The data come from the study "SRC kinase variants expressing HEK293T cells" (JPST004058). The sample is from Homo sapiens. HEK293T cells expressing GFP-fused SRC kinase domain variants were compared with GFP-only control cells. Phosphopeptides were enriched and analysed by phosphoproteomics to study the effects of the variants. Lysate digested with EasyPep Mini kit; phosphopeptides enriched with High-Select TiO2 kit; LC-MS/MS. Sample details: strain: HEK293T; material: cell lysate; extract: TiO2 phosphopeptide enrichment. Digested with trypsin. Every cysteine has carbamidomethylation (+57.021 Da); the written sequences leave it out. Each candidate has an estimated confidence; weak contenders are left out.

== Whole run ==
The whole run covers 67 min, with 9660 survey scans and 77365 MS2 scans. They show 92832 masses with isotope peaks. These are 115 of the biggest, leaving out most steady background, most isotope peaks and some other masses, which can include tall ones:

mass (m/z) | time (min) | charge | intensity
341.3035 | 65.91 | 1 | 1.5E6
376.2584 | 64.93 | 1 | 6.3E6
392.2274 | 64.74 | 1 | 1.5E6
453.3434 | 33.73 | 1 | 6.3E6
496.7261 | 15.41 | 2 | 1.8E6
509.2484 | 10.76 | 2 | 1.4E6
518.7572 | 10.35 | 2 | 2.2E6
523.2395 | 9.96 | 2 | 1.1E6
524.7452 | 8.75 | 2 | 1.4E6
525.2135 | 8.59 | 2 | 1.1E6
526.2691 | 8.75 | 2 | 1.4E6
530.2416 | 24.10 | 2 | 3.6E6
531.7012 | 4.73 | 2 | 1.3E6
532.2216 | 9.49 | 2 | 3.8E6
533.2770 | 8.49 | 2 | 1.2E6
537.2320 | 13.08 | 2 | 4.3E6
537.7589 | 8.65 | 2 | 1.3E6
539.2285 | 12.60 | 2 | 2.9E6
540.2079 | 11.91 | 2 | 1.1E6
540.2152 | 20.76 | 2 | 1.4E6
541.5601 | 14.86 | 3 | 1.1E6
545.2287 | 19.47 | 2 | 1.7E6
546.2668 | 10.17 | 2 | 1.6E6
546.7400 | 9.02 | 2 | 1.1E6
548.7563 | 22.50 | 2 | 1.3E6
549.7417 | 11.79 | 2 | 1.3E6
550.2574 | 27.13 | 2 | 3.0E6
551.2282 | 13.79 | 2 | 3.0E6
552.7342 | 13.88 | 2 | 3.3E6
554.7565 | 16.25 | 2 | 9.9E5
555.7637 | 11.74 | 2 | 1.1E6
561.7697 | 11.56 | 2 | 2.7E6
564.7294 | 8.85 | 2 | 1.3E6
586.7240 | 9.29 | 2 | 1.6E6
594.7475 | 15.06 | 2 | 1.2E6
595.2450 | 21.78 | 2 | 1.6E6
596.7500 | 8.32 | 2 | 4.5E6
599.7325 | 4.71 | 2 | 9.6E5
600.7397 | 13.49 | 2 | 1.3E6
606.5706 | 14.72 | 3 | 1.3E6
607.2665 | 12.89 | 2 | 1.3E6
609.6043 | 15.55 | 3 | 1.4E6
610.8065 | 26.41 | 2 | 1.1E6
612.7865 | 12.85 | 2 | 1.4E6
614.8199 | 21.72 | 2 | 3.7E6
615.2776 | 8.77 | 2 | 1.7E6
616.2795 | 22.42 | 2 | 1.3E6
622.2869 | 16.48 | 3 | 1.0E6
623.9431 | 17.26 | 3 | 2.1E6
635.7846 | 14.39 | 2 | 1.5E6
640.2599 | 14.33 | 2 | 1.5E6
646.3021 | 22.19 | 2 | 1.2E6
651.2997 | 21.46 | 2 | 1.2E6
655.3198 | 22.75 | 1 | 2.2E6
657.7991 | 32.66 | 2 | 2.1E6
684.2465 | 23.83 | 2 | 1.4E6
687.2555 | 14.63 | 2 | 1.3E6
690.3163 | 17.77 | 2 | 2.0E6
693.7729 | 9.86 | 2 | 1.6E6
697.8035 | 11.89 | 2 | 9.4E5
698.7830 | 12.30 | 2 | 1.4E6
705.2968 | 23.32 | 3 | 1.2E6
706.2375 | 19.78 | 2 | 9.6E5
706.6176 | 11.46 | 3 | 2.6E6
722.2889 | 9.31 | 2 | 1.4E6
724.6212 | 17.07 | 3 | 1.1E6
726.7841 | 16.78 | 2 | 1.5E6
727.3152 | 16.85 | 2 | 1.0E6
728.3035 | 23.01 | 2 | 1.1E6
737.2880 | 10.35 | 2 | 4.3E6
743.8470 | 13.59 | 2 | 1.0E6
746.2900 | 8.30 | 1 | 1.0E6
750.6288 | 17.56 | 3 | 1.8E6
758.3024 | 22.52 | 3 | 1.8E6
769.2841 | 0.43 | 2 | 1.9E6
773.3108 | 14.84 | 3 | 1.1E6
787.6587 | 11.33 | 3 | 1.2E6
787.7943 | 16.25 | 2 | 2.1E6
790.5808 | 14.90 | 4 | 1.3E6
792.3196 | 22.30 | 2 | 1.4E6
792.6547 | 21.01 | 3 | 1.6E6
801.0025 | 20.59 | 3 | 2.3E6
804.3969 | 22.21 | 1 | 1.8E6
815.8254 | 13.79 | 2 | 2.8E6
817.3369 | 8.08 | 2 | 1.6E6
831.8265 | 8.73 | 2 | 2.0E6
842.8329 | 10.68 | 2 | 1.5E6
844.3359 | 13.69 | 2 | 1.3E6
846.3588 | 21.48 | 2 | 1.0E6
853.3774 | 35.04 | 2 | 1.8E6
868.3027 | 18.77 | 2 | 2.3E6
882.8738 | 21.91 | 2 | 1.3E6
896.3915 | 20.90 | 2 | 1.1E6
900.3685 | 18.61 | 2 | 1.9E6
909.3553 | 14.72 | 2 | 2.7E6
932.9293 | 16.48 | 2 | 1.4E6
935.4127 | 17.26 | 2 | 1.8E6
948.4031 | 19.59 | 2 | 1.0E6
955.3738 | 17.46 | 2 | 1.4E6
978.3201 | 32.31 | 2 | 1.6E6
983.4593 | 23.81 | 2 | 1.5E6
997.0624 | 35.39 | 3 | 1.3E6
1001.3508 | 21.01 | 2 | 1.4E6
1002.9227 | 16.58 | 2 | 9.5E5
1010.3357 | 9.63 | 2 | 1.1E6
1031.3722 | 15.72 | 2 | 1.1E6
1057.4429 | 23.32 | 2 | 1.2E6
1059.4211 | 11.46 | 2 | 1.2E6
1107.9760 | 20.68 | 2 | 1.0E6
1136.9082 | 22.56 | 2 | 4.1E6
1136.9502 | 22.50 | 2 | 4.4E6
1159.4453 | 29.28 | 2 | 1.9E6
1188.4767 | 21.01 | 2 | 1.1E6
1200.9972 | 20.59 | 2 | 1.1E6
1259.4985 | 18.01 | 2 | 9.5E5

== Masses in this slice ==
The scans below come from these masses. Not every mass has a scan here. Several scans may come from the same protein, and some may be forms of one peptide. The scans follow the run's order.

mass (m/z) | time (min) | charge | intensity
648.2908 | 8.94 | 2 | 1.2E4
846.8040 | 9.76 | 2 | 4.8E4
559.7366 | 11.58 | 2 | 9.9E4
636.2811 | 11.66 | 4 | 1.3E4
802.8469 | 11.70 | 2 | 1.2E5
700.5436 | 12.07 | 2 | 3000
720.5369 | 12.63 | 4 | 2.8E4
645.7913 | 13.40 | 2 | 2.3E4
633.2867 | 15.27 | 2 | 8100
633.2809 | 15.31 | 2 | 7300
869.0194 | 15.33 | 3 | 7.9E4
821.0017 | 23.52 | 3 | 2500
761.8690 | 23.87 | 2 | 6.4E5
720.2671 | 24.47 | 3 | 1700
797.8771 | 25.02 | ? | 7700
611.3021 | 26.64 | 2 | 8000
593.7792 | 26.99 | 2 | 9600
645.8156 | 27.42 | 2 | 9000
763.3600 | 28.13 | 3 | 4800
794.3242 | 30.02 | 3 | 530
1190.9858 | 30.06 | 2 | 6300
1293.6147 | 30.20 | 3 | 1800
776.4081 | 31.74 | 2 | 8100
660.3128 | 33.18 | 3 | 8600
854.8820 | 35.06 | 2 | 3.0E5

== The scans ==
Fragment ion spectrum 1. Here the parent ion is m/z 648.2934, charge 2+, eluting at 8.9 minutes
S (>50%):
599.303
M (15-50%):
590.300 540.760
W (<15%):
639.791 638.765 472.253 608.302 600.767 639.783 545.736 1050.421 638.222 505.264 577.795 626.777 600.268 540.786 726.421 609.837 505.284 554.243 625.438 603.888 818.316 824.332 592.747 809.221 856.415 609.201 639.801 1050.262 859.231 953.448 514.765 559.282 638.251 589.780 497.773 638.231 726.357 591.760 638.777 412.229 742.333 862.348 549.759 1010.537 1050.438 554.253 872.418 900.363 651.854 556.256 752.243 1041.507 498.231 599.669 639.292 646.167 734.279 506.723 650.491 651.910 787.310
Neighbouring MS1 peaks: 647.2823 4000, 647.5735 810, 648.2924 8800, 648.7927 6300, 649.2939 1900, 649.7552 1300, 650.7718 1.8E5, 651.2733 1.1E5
Peptide call: TSPGGRTS[+79.9663]PEAR - low, 50% or TSPGGRT[+79.9663]SPEAR - very low, 35%
Positional isomers that this scan does not fully resolve.
Fragment annotation, taking the likeliest candidate: 472.25 = y4 | 505.26 = y10-H3PO4^2 | 545.74 = y10-NH3^2 | 554.25 = y10^2 | 599.30 = precursor-H3PO4^2 | 639.29 = precursor-H2O^2 | 639.78 = precursor-NH3^2 | 726.36 = b8-H3PO4 | 824.33 = b8 | 1050.42 = b10

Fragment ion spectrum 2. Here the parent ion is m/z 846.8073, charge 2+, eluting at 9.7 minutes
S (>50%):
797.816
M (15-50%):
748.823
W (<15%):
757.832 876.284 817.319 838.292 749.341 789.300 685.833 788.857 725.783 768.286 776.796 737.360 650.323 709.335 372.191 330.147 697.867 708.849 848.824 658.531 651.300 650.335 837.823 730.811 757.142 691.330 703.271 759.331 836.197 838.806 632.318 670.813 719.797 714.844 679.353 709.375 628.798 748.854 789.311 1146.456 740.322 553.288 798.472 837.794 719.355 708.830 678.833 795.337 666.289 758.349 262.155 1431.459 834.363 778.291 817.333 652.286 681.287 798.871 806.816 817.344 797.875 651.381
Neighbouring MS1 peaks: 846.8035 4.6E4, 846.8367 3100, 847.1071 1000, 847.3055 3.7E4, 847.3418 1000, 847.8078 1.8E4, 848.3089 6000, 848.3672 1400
Peptide call: S[+79.9663]GS[+79.9663]RGRDS[+79.9663]PYQSR - low, 40%
Fragment annotation: 262.16 = y2 | 553.29 = y4 | 632.32 = y5-H2O | 650.32 = y5 | 651.30 = y10^2 | 719.36 = y6-H3PO4 | 725.78 = y11-H2O^2 | 778.29 = b7-H3PO4 | 797.82 = precursor-H3PO4^2 | 817.32 = y6 | 834.36 = y7-H3PO4 | 837.79 = precursor-H2O^2 | 838.29 = precursor-NH3^2 | 876.28 = b7 | 1431.46 = b11

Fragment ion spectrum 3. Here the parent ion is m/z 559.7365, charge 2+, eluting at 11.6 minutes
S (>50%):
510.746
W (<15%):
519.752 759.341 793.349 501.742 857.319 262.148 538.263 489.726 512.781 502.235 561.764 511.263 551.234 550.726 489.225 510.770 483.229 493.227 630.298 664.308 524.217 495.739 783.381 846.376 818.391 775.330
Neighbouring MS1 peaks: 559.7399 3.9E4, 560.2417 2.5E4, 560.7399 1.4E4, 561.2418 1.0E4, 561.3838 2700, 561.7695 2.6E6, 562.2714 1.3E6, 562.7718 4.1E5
Peptide call: AREGS[+79.9663]FESR - high, 99%
Fragment annotation: 262.15 = y2 | 483.23 = b5-H3PO4 | 510.75 = precursor-H3PO4^2 | 524.22 = y8^2 | 538.26 = y4 | 550.73 = precursor-H2O^2 | 630.30 = b6-H3PO4 | 664.31 = y6-H3PO4 | 759.34 = b7-H3PO4 | 793.35 = y7-H3PO4 | 846.38 = b8-H3PO4 | 857.32 = b7

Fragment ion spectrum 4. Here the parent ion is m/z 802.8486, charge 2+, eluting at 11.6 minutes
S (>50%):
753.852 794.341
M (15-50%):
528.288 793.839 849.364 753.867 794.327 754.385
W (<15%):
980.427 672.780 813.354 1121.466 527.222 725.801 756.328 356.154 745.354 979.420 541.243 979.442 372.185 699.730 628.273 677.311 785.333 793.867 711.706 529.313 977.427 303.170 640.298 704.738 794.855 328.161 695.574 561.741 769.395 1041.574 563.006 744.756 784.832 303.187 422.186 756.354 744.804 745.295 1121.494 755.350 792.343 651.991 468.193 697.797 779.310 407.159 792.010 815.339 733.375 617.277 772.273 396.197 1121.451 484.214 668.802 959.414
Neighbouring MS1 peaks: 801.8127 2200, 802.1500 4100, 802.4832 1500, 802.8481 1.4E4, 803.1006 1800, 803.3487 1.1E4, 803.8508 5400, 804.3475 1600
Peptide call: GPGGSQGSQGPS[+79.9663]PQGAR - high, 99%
Fragment annotation: 328.16 = a5 | 356.15 = b5 | 484.21 = b6 | 528.29 = y5 | 541.24 = b7 | 628.27 = b8 | 725.80 = y15^2 | 753.85 = precursor-H3PO4^2 | 756.33 = b9 | 792.34 = y7 | 793.84 = precursor-H2O^2 | 794.33 = precursor-NH3^2 | 794.34 = precursor-H2O^2 isotope | 813.35 = b10 | 849.36 = y8 | 959.41 = y9-H2O | 977.43 = y9 | 979.42 = b12-H3PO4 | 1121.47 = y11

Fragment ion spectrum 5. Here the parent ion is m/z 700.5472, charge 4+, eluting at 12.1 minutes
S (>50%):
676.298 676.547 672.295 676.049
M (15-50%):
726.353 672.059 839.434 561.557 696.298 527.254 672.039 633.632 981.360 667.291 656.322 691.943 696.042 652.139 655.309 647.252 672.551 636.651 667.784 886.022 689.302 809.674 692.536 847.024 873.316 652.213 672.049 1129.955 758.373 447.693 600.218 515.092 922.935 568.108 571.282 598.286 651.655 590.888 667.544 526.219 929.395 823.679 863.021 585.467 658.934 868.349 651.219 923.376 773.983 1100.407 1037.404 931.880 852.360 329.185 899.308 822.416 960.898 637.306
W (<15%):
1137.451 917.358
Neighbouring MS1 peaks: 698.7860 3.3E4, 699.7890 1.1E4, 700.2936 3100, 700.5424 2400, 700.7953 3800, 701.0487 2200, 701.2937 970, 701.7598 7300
Peptide call: KSDGACDS[+79.9663]PSSDKENSSQIAQDHQK - medium, 70% or KS[+79.9663]DGACDSPSSDKENSSQIAQDHQK - very low, 10% or KSDGACDSPS[+79.9663]SDKENSSQIAQDHQK - very low, 5%
Positional isomers that this scan does not fully resolve.
Fragment annotation, taking the likeliest candidate: 527.25 = y4 | 571.28 = y10^2 | 633.63 = y17^3 | 637.31 = y5-H2O | 655.31 = y5 | 676.05 = precursor-H3PO4^4 | 676.30 = precursor-H3PO4^4 isotope | 676.55 = precursor-H3PO4^4 2nd isotope | 689.30 = y18^3 | 691.94 = b19^3 | 696.04 = precursor-H2O^4 | 696.30 = precursor-H2O^4 isotope | 726.35 = y6 | 822.42 = y7-NH3 | 823.68 = y22^3 | 839.43 = y7 | 873.32 = b16^2 | 931.88 = b18-H3PO4^2 | 1037.40 = b19^2

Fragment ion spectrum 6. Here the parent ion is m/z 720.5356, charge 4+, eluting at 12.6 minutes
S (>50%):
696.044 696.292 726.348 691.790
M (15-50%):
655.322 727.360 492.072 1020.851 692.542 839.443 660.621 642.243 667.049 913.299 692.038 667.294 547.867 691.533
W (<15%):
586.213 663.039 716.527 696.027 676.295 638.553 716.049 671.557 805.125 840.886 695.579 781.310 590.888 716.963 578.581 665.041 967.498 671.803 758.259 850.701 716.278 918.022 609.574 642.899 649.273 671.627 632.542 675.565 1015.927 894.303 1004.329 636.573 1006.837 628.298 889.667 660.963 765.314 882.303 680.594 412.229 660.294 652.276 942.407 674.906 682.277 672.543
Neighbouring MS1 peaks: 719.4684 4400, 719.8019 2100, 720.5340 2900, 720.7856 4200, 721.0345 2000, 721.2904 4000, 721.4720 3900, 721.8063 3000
Peptide call: KS[+79.9663]DGACDS[+79.9663]PSSDKENSSQIAQDHQK - very low, 35% or KSDGACDS[+79.9663]PSS[+79.9663]DKENSSQIAQDHQK - very low, 15% or KSDGACDS[+79.9663]PS[+79.9663]SDKENSSQIAQDHQK - very low, 15% or KSDGACDS[+79.9663]PSSDKENS[+79.9663]SQIAQDHQK - very low, 5%
Positional isomers that this scan does not fully resolve.
Fragment annotation, taking the likeliest candidate: 412.23 = y3 | 628.30 = y11^2 | 655.32 = y5 | 696.04 = precursor-H3PO4^4 | 696.29 = precursor-H3PO4^4 isotope | 716.28 = precursor-NH3^4 | 716.53 = precursor-NH3^4 isotope | 726.35 = y6 | 839.44 = y7 | 913.30 = b16^2 | 967.50 = y8 | 1020.85 = b18^2

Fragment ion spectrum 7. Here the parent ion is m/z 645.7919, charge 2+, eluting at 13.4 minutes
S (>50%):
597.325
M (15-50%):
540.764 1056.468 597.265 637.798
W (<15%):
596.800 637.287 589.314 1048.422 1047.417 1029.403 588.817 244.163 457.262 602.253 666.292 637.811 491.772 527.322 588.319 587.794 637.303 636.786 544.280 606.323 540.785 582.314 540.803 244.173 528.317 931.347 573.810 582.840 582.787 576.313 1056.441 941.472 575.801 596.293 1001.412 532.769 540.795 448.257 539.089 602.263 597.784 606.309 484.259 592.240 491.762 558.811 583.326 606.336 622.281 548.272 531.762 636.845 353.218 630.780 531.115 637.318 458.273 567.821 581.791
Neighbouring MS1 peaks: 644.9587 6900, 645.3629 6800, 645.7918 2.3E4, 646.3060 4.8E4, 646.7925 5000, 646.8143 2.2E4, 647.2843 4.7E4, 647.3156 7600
Peptide call: PHSSTSS[+79.9663]PSVPK - low, 40% or PHSSTS[+79.9663]SPSVPK - very low, 5% or PHS[+79.9663]STSSPSVPK - very low, 5% or PHSS[+79.9663]TSSPSVPK - very low, 5%
Positional isomers that this scan does not fully resolve.
Fragment annotation, taking the likeliest candidate: 244.16 = y2 | 527.32 = y5 | 548.27 = y11-H3PO4^2 | 596.80 = precursor-H3PO4^2 | 597.27 = b6 | 636.79 = precursor-H2O^2 | 637.29 = precursor-NH3^2 | 666.29 = b7-H3PO4 | 1029.40 = b10-H2O | 1047.42 = b10 | 1048.42 = b10 isotope | 1056.47 = y10

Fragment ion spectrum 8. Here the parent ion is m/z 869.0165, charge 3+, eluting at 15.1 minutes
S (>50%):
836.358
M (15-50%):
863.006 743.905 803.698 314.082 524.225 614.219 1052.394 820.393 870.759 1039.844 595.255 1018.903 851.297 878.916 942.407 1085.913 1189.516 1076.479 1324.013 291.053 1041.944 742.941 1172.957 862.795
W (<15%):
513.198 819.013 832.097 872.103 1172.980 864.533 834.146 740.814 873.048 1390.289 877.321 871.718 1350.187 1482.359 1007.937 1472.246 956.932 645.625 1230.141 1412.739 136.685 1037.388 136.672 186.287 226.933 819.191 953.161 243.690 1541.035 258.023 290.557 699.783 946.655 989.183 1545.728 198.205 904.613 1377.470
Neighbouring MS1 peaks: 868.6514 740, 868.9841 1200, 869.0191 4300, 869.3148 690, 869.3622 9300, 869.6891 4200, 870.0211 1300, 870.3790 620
Peptide call: unassigned

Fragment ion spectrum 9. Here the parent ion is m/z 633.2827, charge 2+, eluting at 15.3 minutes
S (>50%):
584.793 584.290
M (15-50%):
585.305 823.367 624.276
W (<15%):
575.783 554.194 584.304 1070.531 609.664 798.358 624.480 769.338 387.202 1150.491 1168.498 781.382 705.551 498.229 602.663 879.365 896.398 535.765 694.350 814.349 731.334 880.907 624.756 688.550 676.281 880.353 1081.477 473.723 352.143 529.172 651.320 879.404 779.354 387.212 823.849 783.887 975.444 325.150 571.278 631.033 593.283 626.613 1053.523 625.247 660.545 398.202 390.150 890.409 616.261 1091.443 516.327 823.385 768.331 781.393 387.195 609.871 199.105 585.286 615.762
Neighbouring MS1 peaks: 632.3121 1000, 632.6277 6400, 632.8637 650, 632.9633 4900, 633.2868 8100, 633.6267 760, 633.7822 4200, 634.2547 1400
Peptide call: PSGQQTLS[+79.9663]PDR - fairly high, 95%
Fragment annotation: 387.20 = y3 | 498.23 = b5 | 535.77 = y10-H3PO4^2 | 554.19 = y4 | 584.29 = precursor-H3PO4^2 | 584.79 = precursor-H3PO4^2 isotope | 624.28 = precursor-H2O^2 | 624.76 = precursor-NH3^2 | 694.35 = b7-H2O | 768.33 = y6 | 781.38 = b8-H3PO4 | 879.37 = b8 | 896.40 = y7 | 1070.53 = y10-H3PO4 | 1081.48 = y9 | 1091.44 = b10 | 1150.49 = y10-H2O | 1168.50 = y10

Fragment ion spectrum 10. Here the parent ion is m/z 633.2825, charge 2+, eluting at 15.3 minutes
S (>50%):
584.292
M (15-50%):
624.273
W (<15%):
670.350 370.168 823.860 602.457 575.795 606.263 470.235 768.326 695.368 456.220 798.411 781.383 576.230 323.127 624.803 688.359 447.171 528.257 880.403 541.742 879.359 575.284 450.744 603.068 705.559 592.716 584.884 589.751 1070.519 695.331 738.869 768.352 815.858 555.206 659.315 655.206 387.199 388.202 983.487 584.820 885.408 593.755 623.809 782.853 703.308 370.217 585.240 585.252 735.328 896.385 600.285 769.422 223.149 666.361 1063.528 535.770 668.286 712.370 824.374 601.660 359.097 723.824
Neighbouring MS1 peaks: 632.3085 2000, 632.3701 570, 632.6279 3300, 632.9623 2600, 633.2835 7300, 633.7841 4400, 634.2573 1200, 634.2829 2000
The same precursor as scan 9 and at about the same time. Shared peaks include that scan's b8, y3, y6 and y7.
Peptide call: PSGQQTLS[+79.9663]PDR - high, 98%
Fragment annotation: 370.17 = b4 | 387.20 = y3 | 456.22 = y4-H3PO4 | 535.77 = y10-H3PO4^2 | 584.29 = precursor-H3PO4^2 | 624.27 = precursor-H2O^2 | 670.35 = y6-H3PO4 | 695.33 = b7-NH3 | 712.37 = b7 | 768.33 = y6 | 781.38 = b8-H3PO4 | 798.41 = y7-H3PO4 | 879.36 = b8 | 896.39 = y7 | 983.49 = y9-H3PO4 | 1070.52 = y10-H3PO4

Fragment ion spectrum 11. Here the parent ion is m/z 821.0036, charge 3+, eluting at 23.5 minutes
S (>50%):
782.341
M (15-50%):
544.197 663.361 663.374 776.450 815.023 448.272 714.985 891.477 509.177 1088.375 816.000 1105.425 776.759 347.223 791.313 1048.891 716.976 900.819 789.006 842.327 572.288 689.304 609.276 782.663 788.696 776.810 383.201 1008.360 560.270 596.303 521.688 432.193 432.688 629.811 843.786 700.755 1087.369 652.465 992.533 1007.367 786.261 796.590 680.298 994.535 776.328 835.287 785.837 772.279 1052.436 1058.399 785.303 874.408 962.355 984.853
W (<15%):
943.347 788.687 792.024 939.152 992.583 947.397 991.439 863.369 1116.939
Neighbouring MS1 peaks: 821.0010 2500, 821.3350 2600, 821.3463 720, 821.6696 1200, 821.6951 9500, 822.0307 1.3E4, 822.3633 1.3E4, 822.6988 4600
Peptide call: DSHSSEEDEASS[+79.9663]QTDLSQTISK - low, 50% or DSHSSEEDEAS[+79.9663]SQTDLSQTISK - very low, 35%
Positional isomers that this scan does not fully resolve.
Fragment annotation, taking the likeliest candidate: 347.22 = y3 | 448.27 = y4 | 544.20 = b10^2 | 663.36 = y6 | 772.28 = b7 | 776.45 = y7 | 776.76 = b14-H2O^2 | 782.66 = y21^3 | 891.48 = y8 | 943.35 = b17^2 | 992.53 = y9 | 1007.37 = b18^2 | 1048.89 = b19-H2O^2 | 1052.44 = y19-H2O^2 | 1087.37 = b10 | 1105.43 = b20-H2O^2

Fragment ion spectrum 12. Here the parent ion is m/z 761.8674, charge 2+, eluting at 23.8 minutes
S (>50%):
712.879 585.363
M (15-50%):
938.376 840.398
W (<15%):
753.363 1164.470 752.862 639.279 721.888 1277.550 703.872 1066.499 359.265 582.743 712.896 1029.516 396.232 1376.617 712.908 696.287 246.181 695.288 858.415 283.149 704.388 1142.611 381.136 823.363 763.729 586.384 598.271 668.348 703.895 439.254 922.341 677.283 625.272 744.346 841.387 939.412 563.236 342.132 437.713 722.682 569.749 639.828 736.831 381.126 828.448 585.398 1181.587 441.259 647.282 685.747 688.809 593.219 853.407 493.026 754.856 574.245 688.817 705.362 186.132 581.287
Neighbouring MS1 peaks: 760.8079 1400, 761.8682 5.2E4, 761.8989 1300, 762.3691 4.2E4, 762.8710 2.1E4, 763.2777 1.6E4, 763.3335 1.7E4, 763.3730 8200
Peptide call: RGS[+79.9663]LSNAGDPEIVK - high, 99%
Fragment annotation: 186.13 = a2 | 246.18 = y2 | 283.15 = b3-H3PO4 | 342.13 = int DPE | 359.27 = y3 | 381.13 = b3 | 396.23 = b4-H3PO4 | 439.25 = int PEIV | 563.24 = b5-H2O | 582.74 = b11^2 | 585.36 = y5 | 639.28 = b12^2 | 639.83 = b13-H3PO4^2 | 668.35 = b7-H3PO4 | 677.28 = b6-H2O | 688.82 = b13^2 | 695.29 = b6 | 712.88 = precursor-H3PO4^2 | 752.86 = precursor-H2O^2 | 753.36 = precursor-NH3^2 | 828.45 = y8 | 840.40 = b9-H3PO4 | 938.38 = b9 | 1029.52 = y10 | 1066.50 = b11-H3PO4 | 1142.61 = y11 | 1164.47 = b11 | 1277.55 = b12 | 1376.62 = b13

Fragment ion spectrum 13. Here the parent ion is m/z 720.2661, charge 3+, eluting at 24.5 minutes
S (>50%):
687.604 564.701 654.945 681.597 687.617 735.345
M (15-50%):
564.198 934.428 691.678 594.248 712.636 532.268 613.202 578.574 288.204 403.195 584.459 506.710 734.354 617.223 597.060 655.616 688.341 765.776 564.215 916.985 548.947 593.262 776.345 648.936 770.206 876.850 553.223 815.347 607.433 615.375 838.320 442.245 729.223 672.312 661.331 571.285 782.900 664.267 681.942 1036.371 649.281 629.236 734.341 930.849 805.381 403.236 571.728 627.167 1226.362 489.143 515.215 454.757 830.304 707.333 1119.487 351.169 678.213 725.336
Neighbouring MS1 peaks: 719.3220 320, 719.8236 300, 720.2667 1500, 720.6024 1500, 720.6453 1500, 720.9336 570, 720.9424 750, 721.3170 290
Peptide call: QTMDY[+79.9663]DDEETDSDEDIR with an M+2 precursor - very low, 20% or QTMDYDDEET[+79.9663]DSDEDIR with an M+2 precursor - very low, 10%
Positional isomers that this scan does not fully resolve.
Fragment annotation, taking the likeliest candidate: 288.20 = y2 | 403.24 = y3 | 532.27 = y4 | 734.34 = y6 | 735.35 = y6 isotope

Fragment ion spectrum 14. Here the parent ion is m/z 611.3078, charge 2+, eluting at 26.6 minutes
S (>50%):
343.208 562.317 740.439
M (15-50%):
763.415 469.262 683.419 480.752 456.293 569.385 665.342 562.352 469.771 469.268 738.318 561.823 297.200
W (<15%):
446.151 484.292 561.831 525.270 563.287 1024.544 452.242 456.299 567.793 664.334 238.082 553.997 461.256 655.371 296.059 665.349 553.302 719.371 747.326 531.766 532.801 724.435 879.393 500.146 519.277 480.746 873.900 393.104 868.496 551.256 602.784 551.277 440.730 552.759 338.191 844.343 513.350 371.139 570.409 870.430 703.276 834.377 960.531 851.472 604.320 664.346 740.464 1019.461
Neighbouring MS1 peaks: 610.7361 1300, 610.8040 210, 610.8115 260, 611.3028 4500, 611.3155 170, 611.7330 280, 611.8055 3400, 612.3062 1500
Peptide call: VSS[+79.9663]QGNLIPAR - medium, 65% or VS[+79.9663]SQGNLIPAR - very low, 30%
Positional isomers that this scan does not fully resolve.
Fragment annotation, taking the likeliest candidate: 343.21 = y3 | 456.29 = y4 | 469.26 = y9-H3PO4^2 | 552.76 = y10-H2O^2 | 562.32 = precursor-H3PO4^2 | 602.78 = precursor-NH3^2 | 683.42 = y6 | 740.44 = y7 | 851.47 = y8-NH3 | 868.50 = y8 | 879.39 = b8 | 1024.54 = y10-H3PO4

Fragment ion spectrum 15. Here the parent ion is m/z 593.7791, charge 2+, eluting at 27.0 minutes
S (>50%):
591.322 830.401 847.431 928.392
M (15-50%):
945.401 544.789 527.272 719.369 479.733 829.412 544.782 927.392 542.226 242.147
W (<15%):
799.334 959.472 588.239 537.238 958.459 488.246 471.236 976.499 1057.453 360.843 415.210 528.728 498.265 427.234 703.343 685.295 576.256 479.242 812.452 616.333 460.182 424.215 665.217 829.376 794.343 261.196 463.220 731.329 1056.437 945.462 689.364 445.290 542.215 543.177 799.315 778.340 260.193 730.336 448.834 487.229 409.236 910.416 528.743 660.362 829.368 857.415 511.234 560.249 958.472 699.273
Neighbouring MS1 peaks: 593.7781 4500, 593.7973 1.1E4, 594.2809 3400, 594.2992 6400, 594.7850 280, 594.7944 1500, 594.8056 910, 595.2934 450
Peptide call: IQQQFS[+79.9663]DLK - high, 99%
Fragment annotation: 242.15 = b2 | 260.19 = y2 | 424.22 = y7-H3PO4^2 | 488.25 = y8-H3PO4^2 | 498.27 = b4 | 528.73 = y8-NH3^2 | 537.24 = y8^2 | 542.23 = y4 | 544.79 = precursor-H3PO4^2 | 591.32 = y5-H3PO4 | 719.37 = y6-H3PO4 | 799.33 = y6-H2O | 829.38 = b7-H3PO4 | 847.43 = y7-H3PO4 | 927.39 = y7-H2O | 928.39 = y7-NH3 | 945.40 = y7 | 1056.44 = y8-NH3

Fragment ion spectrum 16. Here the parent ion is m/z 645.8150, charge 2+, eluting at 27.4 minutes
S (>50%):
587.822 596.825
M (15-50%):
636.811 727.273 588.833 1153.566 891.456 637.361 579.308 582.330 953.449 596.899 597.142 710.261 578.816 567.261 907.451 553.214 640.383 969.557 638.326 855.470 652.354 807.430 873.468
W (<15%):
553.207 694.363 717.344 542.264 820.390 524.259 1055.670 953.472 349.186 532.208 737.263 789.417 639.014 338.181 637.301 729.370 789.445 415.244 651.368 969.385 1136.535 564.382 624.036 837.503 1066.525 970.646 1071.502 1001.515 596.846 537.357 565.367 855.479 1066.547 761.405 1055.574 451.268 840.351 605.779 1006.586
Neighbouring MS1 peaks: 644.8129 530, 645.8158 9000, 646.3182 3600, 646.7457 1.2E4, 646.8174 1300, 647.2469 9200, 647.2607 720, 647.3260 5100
Peptide call: HSLLLSSS[+79.9663]PNR - fairly high, 90% or HSLLLSS[+79.9663]SPNR - very low, 5%
Positional isomers that this scan does not fully resolve.
Fragment annotation, taking the likeliest candidate: 338.18 = b3 | 451.27 = b4 | 542.26 = y5-H3PO4 | 553.21 = y4 | 596.83 = precursor-H3PO4^2 | 636.81 = precursor-H2O^2 | 637.30 = precursor-NH3^2 | 710.26 = y6-NH3 | 727.27 = y6 | 807.43 = b8-H3PO4 | 840.35 = y7 | 855.47 = y8-H3PO4 | 953.45 = y8 | 1055.57 = y10-H3PO4 | 1066.53 = y9 | 1136.54 = y10-NH3 | 1153.57 = y10

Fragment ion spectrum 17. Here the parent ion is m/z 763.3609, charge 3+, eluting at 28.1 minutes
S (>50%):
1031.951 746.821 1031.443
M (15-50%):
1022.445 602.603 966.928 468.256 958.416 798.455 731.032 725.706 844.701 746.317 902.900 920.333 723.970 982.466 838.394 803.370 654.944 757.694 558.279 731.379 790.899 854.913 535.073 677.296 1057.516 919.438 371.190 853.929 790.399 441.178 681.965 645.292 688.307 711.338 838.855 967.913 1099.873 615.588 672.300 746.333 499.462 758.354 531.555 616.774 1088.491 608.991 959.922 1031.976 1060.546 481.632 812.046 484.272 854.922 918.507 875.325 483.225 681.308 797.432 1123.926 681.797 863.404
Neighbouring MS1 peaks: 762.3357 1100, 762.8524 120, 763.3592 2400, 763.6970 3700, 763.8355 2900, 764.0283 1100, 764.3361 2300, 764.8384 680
Peptide call: LLEQEALMEQQDPKS[+79.9663]PSHK - fairly high, 90%
Fragment annotation: 371.19 = int LEQ | 468.26 = y4 | 484.27 = b4 | 746.32 = y12^2 | 757.69 = precursor-NH3^3 | 797.43 = b7 | 838.39 = y14^2 | 853.93 = y15-H3PO4^2 | 902.90 = y15^2 | 958.42 = y8-NH3 | 966.93 = y16^2 | 982.47 = y17-H3PO4^2 | 1022.45 = y17-H2O^2 | 1031.44 = y17^2 | 1031.95 = y17^2 isotope | 1057.52 = b9

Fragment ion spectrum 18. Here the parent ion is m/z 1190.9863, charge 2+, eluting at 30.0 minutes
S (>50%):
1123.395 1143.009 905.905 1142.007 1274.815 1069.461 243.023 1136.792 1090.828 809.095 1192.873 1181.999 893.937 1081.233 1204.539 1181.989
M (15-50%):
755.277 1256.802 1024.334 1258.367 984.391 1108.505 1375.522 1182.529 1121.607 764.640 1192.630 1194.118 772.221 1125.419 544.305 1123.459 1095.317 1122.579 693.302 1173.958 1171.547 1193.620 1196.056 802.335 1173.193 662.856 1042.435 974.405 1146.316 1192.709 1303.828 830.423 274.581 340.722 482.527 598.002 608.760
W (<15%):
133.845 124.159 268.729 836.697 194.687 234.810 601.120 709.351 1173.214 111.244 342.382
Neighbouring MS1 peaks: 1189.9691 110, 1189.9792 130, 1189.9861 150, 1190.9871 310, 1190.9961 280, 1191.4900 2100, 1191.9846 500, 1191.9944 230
Peptide call: RSS[+79.9663]PDDGNDVSPYSLS[+79.9663]PVSNK - very low, 25% or RSS[+79.9663]PDDGNDVSPY[+79.9663]SLSPVSNK - very low, 10% or RS[+79.9663]SPDDGNDVSPYSLS[+79.9663]PVSNK - very low, 10%
Positional isomers that this scan does not fully resolve.
Fragment annotation, taking the likeliest candidate: 544.31 = y5 | 693.30 = y6-H2O | 1024.33 = b9 | 1123.40 = b10 | 1142.01 = precursor-H3PO4^2 | 1171.55 = y10 | 1181.99 = precursor-H2O^2

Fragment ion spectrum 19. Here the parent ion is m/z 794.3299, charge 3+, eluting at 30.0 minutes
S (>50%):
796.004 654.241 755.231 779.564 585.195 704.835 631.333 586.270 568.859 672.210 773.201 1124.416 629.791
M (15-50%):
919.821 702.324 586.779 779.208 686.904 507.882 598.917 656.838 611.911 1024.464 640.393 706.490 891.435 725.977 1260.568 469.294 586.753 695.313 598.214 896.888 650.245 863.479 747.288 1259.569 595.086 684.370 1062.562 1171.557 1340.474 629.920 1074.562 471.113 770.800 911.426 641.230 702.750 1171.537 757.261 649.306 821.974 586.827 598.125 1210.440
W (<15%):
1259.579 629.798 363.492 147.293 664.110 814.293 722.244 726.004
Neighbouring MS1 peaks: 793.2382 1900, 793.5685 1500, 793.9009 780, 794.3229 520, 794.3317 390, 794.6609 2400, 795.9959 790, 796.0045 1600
Peptide call: RSS[+79.9663]PDDGNDVSPY[+79.9663]SLSPVSNK - low, 45% or RS[+79.9663]SPDDGNDVSPY[+79.9663]SLSPVSNK - very low, 10%
Positional isomers that this scan does not fully resolve.
Fragment annotation, taking the likeliest candidate: 586.27 = y10^2 | 629.79 = y11^2 | 631.33 = y6 | 654.24 = b12^2 | 1171.54 = y10 | 1210.44 = b11

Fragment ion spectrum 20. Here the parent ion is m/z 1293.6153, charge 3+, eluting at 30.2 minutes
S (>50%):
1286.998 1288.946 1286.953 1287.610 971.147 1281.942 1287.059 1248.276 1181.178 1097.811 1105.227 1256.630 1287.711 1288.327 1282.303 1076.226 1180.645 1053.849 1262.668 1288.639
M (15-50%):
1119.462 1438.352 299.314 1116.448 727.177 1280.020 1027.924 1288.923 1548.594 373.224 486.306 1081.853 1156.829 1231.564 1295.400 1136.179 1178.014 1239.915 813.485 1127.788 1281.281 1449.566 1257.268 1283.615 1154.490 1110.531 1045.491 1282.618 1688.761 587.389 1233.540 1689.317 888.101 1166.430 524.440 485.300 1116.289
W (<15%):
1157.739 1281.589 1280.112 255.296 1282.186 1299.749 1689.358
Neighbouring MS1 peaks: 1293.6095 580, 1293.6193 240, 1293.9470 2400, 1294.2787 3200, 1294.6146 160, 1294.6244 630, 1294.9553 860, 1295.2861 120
Peptide call: unidentified

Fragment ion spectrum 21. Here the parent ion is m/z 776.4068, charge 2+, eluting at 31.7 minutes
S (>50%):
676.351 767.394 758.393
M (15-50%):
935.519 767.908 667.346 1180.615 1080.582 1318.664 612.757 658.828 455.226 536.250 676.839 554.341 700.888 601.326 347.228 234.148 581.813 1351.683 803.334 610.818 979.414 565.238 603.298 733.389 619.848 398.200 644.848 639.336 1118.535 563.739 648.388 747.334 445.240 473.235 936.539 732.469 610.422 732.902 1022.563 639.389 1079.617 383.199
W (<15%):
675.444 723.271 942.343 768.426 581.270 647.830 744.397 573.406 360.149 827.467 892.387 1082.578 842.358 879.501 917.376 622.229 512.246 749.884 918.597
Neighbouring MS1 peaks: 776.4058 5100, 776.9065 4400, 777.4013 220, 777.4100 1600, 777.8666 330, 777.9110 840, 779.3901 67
Peptide call: no confident match

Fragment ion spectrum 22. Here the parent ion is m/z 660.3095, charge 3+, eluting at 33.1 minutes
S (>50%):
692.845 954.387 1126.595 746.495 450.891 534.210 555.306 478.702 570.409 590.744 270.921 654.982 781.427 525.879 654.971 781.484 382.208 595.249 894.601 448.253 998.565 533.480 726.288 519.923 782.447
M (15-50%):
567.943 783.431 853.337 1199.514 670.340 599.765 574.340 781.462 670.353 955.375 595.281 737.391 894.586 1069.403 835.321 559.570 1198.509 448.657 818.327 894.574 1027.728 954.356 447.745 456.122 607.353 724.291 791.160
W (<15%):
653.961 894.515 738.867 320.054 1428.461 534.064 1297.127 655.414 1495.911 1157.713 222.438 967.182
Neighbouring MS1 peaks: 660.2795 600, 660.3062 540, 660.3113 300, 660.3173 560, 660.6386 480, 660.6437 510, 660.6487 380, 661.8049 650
Peptide call: SERPPTILMTEEPSS[+79.9663]PK - medium, 80% or SERPPTILMTEEPS[+79.9663]SPK - very low, 10%
Positional isomers that this scan does not fully resolve.
Fragment annotation, taking the likeliest candidate: 382.21 = b7-H2O^2 | 534.21 = y9-H2O^2 | 590.74 = y10-H2O^2 | 595.25 = y5 | 599.77 = y10^2 | 692.85 = b12^2 | 724.29 = y6 | 781.43 = b7 | 835.32 = y7-H2O | 853.34 = y7 | 894.52 = b8 | 954.39 = y8 | 1126.60 = b10 | 1198.51 = y10

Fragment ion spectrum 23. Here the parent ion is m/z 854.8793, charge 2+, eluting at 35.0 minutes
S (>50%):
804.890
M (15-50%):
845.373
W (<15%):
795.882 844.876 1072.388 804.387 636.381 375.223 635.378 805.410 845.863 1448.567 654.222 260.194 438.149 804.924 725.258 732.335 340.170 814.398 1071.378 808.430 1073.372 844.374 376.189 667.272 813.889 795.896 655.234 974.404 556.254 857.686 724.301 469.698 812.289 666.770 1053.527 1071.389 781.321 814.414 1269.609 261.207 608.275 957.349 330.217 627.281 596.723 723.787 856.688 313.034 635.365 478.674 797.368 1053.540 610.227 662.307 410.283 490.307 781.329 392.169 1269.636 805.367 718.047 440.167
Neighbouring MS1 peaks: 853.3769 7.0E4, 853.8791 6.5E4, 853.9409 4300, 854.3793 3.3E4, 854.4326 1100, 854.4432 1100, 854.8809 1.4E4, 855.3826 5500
Peptide call: not identified

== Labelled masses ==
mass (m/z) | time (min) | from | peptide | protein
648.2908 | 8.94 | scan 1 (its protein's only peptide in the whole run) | TSPGGRTS[+79.9663]PEAR (site uncertain) | BICD2 (rests on one peptide)
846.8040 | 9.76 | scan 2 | S[+79.9663]GS[+79.9663]RGRDS[+79.9663]PYQSR (only a guess) | SRSF9, if the peptide is right
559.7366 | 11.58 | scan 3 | AREGS[+79.9663]FESR | PLCG1
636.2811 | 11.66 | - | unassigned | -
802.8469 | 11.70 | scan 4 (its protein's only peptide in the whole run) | GPGGSQGSQGPS[+79.9663]PQGAR | NSMCE3 (rests on one peptide)
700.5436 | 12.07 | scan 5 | KSDGACDS[+79.9663]PSSDKENSSQIAQDHQK (site uncertain) | BAZ1B
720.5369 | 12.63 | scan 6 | KS[+79.9663]DGACDS[+79.9663]PSSDKENSSQIAQDHQK (only a guess) | BAZ1B, if the peptide is right
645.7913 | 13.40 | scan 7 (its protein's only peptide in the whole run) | PHSSTSS[+79.9663]PSVPK (only a guess) | SPTY2D1, if the peptide is right (rests on one peptide)
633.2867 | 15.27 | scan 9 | PSGQQTLS[+79.9663]PDR | HIVEP1
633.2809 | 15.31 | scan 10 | PSGQQTLS[+79.9663]PDR | HIVEP1
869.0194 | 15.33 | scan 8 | unassigned | -
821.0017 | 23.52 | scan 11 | DSHSSEEDEASS[+79.9663]QTDLSQTISK (site uncertain) | TOR1AIP1
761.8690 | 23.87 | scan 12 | RGS[+79.9663]LSNAGDPEIVK | NRDC
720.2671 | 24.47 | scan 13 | QTMDY[+79.9663]DDEETDSDEDIR with an M+2 precursor (only a guess) | KDM5A, if the peptide is right
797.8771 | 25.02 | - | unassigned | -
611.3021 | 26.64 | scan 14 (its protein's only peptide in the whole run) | VSS[+79.9663]QGNLIPAR (site uncertain) | ADAM9 (rests on one peptide)
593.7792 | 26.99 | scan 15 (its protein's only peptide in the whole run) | IQQQFS[+79.9663]DLK | PRPF6 (rests on one peptide)
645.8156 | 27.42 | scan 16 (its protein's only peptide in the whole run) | HSLLLSSS[+79.9663]PNR (site uncertain) | PABIR2 (or a close relative) (rests on one peptide)
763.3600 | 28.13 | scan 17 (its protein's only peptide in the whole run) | LLEQEALMEQQDPKS[+79.9663]PSHK | FMNL2 (rests on one peptide)
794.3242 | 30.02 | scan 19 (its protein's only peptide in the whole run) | RSS[+79.9663]PDDGNDVSPY[+79.9663]SLSPVSNK (only a guess) | FZR1, if the peptide is right (rests on one peptide)
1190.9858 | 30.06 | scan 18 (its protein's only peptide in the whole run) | RSS[+79.9663]PDDGNDVSPYSLS[+79.9663]PVSNK (only a guess) | FZR1, if the peptide is right (rests on one peptide)
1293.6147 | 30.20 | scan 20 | unassigned | -
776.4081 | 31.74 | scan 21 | unassigned | -
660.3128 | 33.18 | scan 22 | SERPPTILMTEEPSS[+79.9663]PK (site uncertain) | CARMIL1
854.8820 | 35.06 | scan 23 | unassigned | -